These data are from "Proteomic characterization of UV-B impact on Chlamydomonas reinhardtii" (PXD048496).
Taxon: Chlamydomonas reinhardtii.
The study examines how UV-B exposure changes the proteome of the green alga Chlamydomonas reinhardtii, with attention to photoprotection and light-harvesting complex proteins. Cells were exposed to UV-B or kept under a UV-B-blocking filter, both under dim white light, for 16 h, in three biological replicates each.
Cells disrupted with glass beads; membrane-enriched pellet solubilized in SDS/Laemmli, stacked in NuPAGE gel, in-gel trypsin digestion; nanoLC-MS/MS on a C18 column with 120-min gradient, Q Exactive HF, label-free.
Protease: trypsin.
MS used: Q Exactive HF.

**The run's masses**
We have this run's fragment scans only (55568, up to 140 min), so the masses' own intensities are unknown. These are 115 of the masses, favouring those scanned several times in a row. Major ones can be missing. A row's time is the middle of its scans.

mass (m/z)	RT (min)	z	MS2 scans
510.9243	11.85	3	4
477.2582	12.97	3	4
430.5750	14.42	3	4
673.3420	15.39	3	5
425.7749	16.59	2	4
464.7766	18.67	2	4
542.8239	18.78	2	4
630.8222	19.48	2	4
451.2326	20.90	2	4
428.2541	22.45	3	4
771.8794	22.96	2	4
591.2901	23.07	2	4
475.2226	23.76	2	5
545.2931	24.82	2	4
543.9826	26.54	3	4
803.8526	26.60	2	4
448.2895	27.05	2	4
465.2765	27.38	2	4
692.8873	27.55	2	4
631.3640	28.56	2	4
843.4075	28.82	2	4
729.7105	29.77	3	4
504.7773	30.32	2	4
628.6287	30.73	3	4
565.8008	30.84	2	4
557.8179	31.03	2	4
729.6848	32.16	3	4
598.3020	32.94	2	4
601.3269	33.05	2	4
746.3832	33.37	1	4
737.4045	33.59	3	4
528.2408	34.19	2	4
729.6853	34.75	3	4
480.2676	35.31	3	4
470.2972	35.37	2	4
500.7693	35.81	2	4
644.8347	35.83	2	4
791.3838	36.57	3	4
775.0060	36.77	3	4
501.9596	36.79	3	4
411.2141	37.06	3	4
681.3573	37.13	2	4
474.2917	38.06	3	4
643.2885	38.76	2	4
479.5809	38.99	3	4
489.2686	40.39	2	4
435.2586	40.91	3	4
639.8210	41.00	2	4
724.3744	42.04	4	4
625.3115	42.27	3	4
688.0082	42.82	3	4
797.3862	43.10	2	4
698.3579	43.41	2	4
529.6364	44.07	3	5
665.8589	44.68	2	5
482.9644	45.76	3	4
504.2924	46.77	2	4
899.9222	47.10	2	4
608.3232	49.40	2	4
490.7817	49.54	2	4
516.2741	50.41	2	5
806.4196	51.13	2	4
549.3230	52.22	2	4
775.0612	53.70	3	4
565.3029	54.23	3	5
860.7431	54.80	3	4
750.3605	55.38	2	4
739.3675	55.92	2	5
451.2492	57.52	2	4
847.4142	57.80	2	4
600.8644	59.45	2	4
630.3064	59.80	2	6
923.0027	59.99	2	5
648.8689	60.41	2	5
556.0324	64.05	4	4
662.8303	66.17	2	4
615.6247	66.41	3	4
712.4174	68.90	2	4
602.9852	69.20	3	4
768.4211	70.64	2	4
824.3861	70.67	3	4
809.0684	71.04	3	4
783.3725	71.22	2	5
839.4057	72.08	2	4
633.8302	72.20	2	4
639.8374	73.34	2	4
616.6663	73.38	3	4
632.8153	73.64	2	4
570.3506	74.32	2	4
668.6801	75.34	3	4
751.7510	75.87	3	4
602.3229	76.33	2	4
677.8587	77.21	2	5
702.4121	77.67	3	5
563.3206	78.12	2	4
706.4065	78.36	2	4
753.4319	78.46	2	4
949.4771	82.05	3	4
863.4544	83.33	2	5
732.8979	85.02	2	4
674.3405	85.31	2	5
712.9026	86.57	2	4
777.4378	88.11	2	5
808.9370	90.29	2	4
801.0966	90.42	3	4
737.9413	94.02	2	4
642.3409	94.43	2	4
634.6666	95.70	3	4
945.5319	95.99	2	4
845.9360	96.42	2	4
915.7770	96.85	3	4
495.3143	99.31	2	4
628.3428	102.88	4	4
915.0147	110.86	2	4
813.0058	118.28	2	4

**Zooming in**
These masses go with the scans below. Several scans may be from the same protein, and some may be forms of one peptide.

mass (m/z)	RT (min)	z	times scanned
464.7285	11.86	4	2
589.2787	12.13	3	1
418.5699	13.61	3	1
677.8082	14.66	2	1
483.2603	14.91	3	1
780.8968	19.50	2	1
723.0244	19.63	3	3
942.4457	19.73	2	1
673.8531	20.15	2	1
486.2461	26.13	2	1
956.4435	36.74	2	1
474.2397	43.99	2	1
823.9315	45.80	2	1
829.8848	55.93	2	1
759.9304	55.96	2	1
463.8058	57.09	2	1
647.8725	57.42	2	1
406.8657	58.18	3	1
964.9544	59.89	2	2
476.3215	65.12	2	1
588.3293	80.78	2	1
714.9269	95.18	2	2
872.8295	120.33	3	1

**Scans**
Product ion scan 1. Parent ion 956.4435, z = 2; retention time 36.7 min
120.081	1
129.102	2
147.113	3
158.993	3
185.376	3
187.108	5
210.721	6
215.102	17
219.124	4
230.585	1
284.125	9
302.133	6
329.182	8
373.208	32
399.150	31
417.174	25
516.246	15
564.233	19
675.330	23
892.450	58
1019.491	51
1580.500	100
Peak annotations:
147.11 y_1
373.21 y_3
675.33 y_6
1019.49 y_9
215.10 b_2
302.13 b_3
564.23 b_5
129.10 y_1-H2O
284.13 b_3-H2O
399.15 b_4-H2O
187.11 a_2
120.08 F immonium
Rank 1: [+27.9949]-SVSDFSELTDKNSTPEK (tentative)
Protein: Large ribosomal subunit protein uL2c (rpl2, Q8HTL2), if the peptide is right

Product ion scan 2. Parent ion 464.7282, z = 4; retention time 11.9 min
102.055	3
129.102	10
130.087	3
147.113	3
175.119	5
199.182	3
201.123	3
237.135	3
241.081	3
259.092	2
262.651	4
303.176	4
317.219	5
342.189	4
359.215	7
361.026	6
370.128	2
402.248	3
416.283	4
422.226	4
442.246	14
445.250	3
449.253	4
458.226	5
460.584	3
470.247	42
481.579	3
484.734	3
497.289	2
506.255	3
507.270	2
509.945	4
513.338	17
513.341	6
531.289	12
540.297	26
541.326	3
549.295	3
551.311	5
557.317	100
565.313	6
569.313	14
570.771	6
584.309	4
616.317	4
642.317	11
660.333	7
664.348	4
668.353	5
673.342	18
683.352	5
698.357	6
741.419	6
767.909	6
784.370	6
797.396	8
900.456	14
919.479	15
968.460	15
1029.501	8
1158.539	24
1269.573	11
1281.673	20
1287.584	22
Peak annotations:
175.12 y_1
557.32 y_4
900.46 y_7
1029.50 y_8
1158.54 y_9
1287.58 y_10
342.19 b_3
470.25 b_4
569.31 b_5
698.36 b_6
570.77 y_9-H2O(2+)
1269.57 y_10-H2O
551.31 b_5-H2O
241.08 internal EE-H2O
259.09 internal EE
102.06 E immonium
Rank 1: GRQQVEEEVEDPRER (confident)
Protein: Plastid lipid-associated protein/fibrillin conserved domain-containing protein (CHLRE_07g325736v5, A0A2K3DJF7)

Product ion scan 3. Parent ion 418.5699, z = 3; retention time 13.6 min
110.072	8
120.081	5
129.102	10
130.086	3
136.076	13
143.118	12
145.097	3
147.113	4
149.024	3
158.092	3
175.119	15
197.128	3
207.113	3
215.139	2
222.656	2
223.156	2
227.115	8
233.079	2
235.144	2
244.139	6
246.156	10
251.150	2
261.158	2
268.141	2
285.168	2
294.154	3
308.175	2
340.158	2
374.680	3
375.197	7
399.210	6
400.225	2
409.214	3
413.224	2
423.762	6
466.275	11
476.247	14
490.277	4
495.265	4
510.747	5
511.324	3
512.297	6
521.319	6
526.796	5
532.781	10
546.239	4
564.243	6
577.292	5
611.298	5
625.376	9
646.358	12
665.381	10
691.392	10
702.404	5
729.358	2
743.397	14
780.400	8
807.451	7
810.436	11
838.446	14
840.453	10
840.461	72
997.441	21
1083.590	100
Peak annotations:
175.12 y_1
246.16 y_2
375.20 y_3
476.25 y_4
646.36 y_6
743.40 y_7
840.46 y_8
1083.59 y_10
665.38 b_7
158.09 y_1-NH3
490.28 y_9-NH3(2+)
143.12 a_2
197.13 internal LT-H2O
215.14 internal LT
244.14 internal SR
Rank 1: GLSRPPGLTEAR (confident)
Protein: RAP domain-containing protein (CHLRE_02g109050v5, A0A2K3E2S5)

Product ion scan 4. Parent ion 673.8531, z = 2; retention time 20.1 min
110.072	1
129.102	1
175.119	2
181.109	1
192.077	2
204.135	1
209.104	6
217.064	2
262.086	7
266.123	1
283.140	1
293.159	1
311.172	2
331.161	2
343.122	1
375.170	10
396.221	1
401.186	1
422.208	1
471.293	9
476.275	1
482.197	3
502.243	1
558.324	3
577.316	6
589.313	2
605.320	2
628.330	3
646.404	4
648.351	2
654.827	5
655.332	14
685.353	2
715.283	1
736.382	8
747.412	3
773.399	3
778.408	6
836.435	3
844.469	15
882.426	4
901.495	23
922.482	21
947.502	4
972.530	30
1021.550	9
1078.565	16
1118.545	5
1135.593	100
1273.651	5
Peak annotations:
476.28 y_4
577.32 y_5
747.41 y_7
844.47 y_8
901.50 y_9
972.53 y_10
262.09 b_2
375.17 b_3
129.10 y_1-H2O
311.17 b_3-CH4SO
283.14 internal AGPG
Rank 1: M[+15.9949]NLAGPGLTETVK (confident)
Protein: Succinate dehydrogenase [ubiquinone] cytochrome b small subunit (A0A1Q2XCW7)

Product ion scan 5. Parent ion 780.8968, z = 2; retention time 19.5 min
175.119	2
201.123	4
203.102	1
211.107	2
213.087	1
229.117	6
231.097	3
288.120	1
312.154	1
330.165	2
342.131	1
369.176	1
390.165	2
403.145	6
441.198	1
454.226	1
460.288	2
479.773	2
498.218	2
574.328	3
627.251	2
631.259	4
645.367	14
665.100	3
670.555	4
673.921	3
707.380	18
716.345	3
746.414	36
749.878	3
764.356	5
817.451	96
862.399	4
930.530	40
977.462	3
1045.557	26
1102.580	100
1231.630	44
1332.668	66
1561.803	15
Peak annotations:
175.12 y_1
460.29 y_4
574.33 y_5
645.37 y_6
746.41 y_7
817.45 y_8
930.53 y_9
1045.56 y_10
1102.58 y_11
1231.63 y_12
1332.67 y_13
229.12 b_2
330.17 b_3
631.26 b_6
211.11 b_2-H2O
312.15 b_3-H2O
441.20 b_4-H2O
498.22 b_5-H2O
201.12 a_2
203.10 internal ET-CO
213.09 internal ET-H2O
231.10 internal ET
288.12 internal TEG
403.15 internal TEGD
Rank 1: VETEGDIATANTLAR (confident)
Protein: ribose-phosphate diphosphokinase (CHLRE_09g394550v5, A0A2K3DD97)

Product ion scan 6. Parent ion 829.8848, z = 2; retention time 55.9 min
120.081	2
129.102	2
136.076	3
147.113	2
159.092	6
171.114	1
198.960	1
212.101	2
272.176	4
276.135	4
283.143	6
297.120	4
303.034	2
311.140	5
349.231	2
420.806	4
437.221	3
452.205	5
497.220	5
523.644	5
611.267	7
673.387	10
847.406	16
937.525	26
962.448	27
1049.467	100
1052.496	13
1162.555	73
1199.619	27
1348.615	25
Peak annotations:
847.41 y_7
962.45 y_8
1049.47 y_9
1162.56 y_10
1348.62 y_11
311.14 b_2
497.22 b_3
283.14 a_2
120.08 F immonium
136.08 Y immonium
159.09 W immonium
Rank 1: YFWLSDSC[+57.0215]PQTVR (fairly confident)
Protein: ribose-phosphate diphosphokinase (CHLRE_09g394550v5, A0A2K3DD97)

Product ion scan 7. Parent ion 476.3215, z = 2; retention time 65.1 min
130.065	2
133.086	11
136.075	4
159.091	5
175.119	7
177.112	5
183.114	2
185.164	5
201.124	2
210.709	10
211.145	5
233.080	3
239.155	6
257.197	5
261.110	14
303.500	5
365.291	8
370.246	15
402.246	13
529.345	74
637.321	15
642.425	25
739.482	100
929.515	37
Peak annotations:
175.12 y_1
529.35 y_5
642.43 y_6
739.48 y_7
370.25 y_7(2+)
185.16 a_2
211.15 internal LP
Rank 1: VLPLGLLAR (fairly confident)
Protein: Uncharacterized protein (CHLRE_01g027150v5, A0A2K3E6J0)

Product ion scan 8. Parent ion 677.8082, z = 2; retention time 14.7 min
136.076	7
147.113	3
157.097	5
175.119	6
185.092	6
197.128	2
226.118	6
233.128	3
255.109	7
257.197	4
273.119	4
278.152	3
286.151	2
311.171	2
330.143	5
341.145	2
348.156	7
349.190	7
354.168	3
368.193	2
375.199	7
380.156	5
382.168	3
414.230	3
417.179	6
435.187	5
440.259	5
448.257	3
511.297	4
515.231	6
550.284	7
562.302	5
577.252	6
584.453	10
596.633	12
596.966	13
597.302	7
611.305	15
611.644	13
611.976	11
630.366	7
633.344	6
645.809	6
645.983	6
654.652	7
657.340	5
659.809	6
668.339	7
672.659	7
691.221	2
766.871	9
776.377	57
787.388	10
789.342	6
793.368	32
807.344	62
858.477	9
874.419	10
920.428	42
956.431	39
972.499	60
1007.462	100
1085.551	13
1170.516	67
Peak annotations:
175.12 y_1
375.20 y_3
577.25 y_5
807.34 y_7
920.43 y_8
1007.46 y_9
1170.52 y_10
185.09 b_2
348.16 b_3
435.19 b_4
286.15 y_2-H2O
789.34 y_7-H2O
330.14 b_3-H2O
417.18 b_4-H2O
157.10 a_2
136.08 Y immonium
Rank 1: SPYSIETSDAER (confident)
Protein: COP9 signalosome complex subunit 6 (CHLRE_11g467647v5, Q2MJW1)

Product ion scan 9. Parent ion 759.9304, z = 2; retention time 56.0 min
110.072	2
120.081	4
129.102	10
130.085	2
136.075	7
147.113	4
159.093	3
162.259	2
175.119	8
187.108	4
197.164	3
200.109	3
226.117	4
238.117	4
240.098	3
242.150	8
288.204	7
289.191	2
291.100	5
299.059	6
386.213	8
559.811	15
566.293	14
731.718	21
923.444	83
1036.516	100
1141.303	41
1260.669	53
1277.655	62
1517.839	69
Peak annotations:
175.12 y_1
288.20 y_2
923.44 y_7
1036.52 y_8
1277.66 y_10
1260.67 y_10-NH3
242.15 internal IQ
136.08 Y immonium
Rank 1: KIQLLYLDDEIR (fairly confident)
Protein: Plastid lipid-associated protein/fibrillin conserved domain-containing protein (CHLRE_07g325736v5, A0A2K3DJF7)

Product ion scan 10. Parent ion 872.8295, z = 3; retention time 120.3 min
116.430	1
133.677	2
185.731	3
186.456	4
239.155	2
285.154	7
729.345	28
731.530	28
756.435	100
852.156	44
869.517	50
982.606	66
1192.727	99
Peak annotations:
756.44 y_7
869.52 y_8
982.61 y_9
1192.73 y_11
285.15 b_3
Rank 1: GLNIGDIIQSDLNAPILIGNSLPLR (tentative)
Protein: Large ribosomal subunit protein uL2c (rpl2, Q8HTL2), if the peptide is right

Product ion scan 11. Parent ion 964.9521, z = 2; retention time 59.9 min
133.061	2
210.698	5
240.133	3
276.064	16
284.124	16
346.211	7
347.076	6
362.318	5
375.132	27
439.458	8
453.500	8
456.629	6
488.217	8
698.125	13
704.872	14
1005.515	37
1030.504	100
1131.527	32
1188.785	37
Peak annotations:
346.21 y_3
1030.50 y_9
276.06 b_2
375.13 b_3
488.22 b_4
Rank 1: DC[+57.0215]VLFYTPDTEELAQK (fairly confident)
Protein: ribose-phosphate diphosphokinase (CHLRE_09g394550v5, A0A2K3DD97)

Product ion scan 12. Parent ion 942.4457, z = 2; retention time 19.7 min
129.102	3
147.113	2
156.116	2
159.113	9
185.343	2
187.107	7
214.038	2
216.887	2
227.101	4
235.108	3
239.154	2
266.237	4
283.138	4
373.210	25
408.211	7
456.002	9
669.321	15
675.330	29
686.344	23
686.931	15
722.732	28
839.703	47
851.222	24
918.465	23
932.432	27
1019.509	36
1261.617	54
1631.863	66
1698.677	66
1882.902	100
Peak annotations:
147.11 y_1
373.21 y_3
675.33 y_6
918.47 y_8
1019.51 y_9
1261.62 y_11
187.11 b_2
129.10 y_1-H2O
159.11 a_2
Rank 1: SVSDFSELTDKNSTPEK (fairly confident)
Protein: Large ribosomal subunit protein uL2c (rpl2, Q8HTL2)

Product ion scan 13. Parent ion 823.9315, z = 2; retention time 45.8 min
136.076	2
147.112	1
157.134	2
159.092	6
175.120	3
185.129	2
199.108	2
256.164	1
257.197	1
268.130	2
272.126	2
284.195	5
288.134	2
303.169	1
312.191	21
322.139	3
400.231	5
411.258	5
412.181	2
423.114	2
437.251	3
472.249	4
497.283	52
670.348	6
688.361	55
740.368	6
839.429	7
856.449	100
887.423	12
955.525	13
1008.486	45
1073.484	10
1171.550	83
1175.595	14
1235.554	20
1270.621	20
Peak annotations:
147.11 y_1
688.36 y_6
856.45 y_8
955.53 y_9
1175.60 y_11
185.13 b_2
472.25 b_4
670.35 y_6-H2O
839.43 y_8-NH3
157.13 a_2
199.11 internal PT
288.13 internal WT
322.14 internal TGY
136.08 Y immonium
159.09 W immonium
Rank 1: AIWTGYVPAPTNQTK (fairly confident)
Protein: Uncharacterized protein (CHLRE_11g477850v5, A0A2K3D8G2)

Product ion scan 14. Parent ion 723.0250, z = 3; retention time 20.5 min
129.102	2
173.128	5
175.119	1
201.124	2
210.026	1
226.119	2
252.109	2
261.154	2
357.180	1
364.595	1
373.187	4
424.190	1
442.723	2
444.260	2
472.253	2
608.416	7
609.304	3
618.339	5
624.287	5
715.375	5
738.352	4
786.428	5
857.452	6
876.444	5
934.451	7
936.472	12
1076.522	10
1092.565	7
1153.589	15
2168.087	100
Peak annotations: none made
Rank 1: no confident match

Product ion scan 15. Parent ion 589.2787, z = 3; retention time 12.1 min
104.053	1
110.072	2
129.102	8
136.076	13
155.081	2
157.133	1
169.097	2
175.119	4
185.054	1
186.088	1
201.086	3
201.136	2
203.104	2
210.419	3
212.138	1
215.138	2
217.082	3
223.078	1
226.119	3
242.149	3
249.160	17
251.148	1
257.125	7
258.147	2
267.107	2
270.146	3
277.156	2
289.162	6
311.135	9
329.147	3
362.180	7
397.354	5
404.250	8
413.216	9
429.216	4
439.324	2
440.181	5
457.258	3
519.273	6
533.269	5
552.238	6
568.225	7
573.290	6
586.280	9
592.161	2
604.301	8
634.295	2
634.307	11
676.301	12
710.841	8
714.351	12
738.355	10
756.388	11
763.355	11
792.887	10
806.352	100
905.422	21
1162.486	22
Peak annotations:
404.25 y_3
519.27 y_4
634.31 y_5
806.35 y_7
905.42 y_8
277.16 b_2
533.27 b_4
604.30 b_5
129.10 y_1-H2O
258.15 y_2-H2O
792.89 y_14-H2O(2+)
249.16 a_2
201.09 internal AE
242.15 internal LQ
257.13 internal QQ
311.14 internal QAE-H2O
329.15 internal QAE
136.08 Y immonium
Rank 1: YLQQAEQVGDDDKEK (confident)
Protein: Uncharacterized protein (CHLRE_13g566250v5, A0A2K3CZ99)

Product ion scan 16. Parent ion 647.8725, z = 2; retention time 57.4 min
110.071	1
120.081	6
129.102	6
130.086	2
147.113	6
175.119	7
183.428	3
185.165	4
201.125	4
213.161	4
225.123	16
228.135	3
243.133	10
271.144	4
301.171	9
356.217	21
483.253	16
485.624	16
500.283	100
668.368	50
Peak annotations:
147.11 y_1
500.28 y_4
668.37 y_6
243.13 b_2
356.22 b_3
129.10 y_1-H2O
130.09 y_1-NH3
483.25 y_4-NH3
225.12 b_2-H2O
Rank 1: [+42.0106]-SLLGTLPAPQQK (fairly confident)
Protein: SKI-interacting protein SKIP SNW domain-containing protein (CHLRE_01g051100v5, A0A2K3E831)

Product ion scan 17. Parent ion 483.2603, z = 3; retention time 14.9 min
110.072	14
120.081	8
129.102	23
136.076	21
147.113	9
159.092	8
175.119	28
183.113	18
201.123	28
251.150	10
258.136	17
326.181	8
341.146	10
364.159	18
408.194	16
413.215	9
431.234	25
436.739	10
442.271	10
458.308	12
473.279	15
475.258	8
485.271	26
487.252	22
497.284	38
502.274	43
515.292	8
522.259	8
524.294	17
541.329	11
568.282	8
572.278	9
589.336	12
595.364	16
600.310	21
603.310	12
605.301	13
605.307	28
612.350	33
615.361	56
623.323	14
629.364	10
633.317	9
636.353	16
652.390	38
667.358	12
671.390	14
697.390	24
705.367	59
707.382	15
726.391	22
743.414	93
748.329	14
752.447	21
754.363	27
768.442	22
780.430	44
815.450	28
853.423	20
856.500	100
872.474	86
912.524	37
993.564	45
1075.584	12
Peak annotations:
175.12 y_1
431.23 y_3
502.27 y_4
615.36 y_5
743.41 y_6
856.50 y_7
993.56 y_8
497.28 y_8(2+)
705.37 b_6
726.39 y_6-NH3
201.12 a_2
364.16 internal PEH
605.31 internal PEHLQ
110.07 H immonium
Rank 1: EVPEHLQLAQQR (confident)
Protein: Uncharacterized protein (CHLRE_03g151000v5, A8J2N4)

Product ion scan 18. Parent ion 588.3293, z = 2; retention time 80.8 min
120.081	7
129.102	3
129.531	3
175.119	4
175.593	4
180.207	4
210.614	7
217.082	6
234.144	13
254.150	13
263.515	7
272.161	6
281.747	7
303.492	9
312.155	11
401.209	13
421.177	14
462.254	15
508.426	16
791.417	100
Peak annotations:
234.14 y_2
462.25 y_4
791.42 y_7
272.16 b_3
129.10 y_1-H2O
254.15 b_3-H2O
217.08 internal SE
Rank 1: GTLLSELLDSK (fairly confident)
Protein: GYF domain-containing protein (CHLRE_04g225350v5, A0A2K3DUJ0)

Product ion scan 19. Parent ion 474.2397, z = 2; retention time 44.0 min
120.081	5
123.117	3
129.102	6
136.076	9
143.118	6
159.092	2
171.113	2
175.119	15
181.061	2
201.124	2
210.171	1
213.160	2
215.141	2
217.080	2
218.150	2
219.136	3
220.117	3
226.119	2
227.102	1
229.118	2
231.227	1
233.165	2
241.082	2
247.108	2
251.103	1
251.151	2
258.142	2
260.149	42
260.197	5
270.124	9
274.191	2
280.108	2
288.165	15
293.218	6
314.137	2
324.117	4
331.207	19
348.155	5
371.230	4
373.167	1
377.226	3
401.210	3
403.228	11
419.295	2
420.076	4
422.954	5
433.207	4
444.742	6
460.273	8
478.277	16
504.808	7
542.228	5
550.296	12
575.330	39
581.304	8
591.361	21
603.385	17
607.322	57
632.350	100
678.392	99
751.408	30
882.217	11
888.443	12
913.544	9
Peak annotations:
175.12 y_1
274.19 y_2
331.21 y_3
478.28 y_4
575.33 y_5
288.17 y_5(2+)
632.35 y_6
401.21 y_7-NH3(2+)
120.08 F immonium
159.09 W immonium
Rank 1: EWGPFGVR (confident)
Protein: Uncharacterized protein (CHLRE_03g213313v5, A8JBX4)

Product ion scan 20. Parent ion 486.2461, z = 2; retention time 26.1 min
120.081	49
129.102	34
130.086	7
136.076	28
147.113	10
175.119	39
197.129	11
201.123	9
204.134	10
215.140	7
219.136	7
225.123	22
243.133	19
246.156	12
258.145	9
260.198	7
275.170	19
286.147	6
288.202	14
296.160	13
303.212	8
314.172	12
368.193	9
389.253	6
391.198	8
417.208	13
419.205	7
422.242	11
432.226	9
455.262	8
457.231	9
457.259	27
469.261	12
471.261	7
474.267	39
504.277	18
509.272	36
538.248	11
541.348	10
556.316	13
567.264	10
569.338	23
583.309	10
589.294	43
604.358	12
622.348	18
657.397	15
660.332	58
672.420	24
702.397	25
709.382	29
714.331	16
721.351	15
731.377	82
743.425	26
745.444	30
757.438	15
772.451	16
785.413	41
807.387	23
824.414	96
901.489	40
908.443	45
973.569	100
Peak annotations: none made
Rank 1: not identified

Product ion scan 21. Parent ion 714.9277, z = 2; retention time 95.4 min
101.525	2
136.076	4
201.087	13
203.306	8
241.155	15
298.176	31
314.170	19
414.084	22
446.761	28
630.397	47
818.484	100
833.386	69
Peak annotations:
818.48 y_8
201.09 b_2
314.17 b_3
Rank 1: AELIALPAFAALTK (tentative)
Protein: RAP domain-containing protein (CHLRE_02g109050v5, A0A2K3E2S5), if the peptide is right

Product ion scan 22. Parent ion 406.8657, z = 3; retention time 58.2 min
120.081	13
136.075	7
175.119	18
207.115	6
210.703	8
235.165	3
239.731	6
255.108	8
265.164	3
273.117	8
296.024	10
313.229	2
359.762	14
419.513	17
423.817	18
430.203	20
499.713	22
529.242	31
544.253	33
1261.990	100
Peak annotations: none made
Rank 1: unidentified

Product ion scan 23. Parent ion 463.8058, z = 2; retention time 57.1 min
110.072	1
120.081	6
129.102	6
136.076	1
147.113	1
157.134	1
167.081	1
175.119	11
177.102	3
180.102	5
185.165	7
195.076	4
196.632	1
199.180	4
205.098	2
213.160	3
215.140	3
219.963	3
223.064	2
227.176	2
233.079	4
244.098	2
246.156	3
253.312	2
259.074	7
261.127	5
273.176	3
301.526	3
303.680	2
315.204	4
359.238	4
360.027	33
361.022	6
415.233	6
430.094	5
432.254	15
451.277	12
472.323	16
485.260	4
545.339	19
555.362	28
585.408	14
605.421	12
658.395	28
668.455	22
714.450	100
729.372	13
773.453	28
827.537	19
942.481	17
Peak annotations:
175.12 y_1
246.16 y_2
359.24 y_3
472.32 y_4
585.41 y_5
714.45 y_6
827.54 y_7
213.16 b_2
185.17 a_2
Rank 1: VLELLLAR (confident)
Protein: U-box domain-containing protein (CHLRE_08g383550v5, A0A2K3DI85)

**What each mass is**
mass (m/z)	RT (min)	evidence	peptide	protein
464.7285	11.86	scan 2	GRQQVEEEVEDPRER	Plastid lipid-associated protein/fibrillin conserved domain-containing protein (A0A2K3DJF7)
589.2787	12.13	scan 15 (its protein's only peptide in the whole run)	YLQQAEQVGDDDKEK	Uncharacterized protein (A0A2K3CZ99) (rests on one peptide)
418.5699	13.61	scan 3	GLSRPPGLTEAR	RAP domain-containing protein (A0A2K3E2S5)
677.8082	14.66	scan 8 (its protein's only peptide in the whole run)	SPYSIETSDAER	COP9 signalosome complex subunit 6 (Q2MJW1) (rests on one peptide)
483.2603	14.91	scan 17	EVPEHLQLAQQR	Uncharacterized protein (A8J2N4)
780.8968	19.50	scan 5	VETEGDIATANTLAR	ribose-phosphate diphosphokinase (A0A2K3DD97)
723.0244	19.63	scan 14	unknown	-
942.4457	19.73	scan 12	SVSDFSELTDKNSTPEK	rpl2
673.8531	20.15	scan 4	M[+15.9949]NLAGPGLTETVK	Succinate dehydrogenase [ubiquinone] cytochrome b small subunit (A0A1Q2XCW7)
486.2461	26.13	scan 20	unknown	-
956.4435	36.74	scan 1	[+27.9949]-SVSDFSELTDKNSTPEK (only a guess)	rpl2, if the peptide is right
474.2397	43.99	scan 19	EWGPFGVR	Uncharacterized protein (A8JBX4)
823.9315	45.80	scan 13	AIWTGYVPAPTNQTK	Uncharacterized protein (A0A2K3D8G2)
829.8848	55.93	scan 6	YFWLSDSC[+57.0215]PQTVR	ribose-phosphate diphosphokinase (A0A2K3DD97)
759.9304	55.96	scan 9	KIQLLYLDDEIR	Plastid lipid-associated protein/fibrillin conserved domain-containing protein (A0A2K3DJF7)
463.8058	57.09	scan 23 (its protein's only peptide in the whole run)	VLELLLAR	U-box domain-containing protein (A0A2K3DI85) (rests on one peptide)
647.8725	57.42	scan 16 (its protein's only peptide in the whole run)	[+42.0106]-SLLGTLPAPQQK	SKI-interacting protein SKIP SNW domain-containing protein (A0A2K3E831) (rests on one peptide)
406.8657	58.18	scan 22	unknown	-
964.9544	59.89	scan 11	DC[+57.0215]VLFYTPDTEELAQK	ribose-phosphate diphosphokinase (A0A2K3DD97)
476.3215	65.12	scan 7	VLPLGLLAR	Uncharacterized protein (A0A2K3E6J0)
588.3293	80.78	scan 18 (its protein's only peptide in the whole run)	GTLLSELLDSK	GYF domain-containing protein (A0A2K3DUJ0) (rests on one peptide)
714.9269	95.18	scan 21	AELIALPAFAALTK (uncertain)	RAP domain-containing protein (A0A2K3E2S5), if the peptide is right
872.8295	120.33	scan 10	GLNIGDIIQSDLNAPILIGNSLPLR (uncertain)	rpl2, if the peptide is right

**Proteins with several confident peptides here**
- Scans 2 and 9: 2 peptides of Plastid lipid-associated protein/fibrillin conserved domain-containing protein (CHLRE_07g325736v5, A0A2K3DJF7). These scans cover residues 216-227 and 357-371 of its 530 residues.
- Scans 5, 6 and 11: 3 peptides of ribose-phosphate diphosphokinase (CHLRE_09g394550v5, A0A2K3DD97). These scans cover residues 34-49, 133-147 and 313-325 of its 348 residues.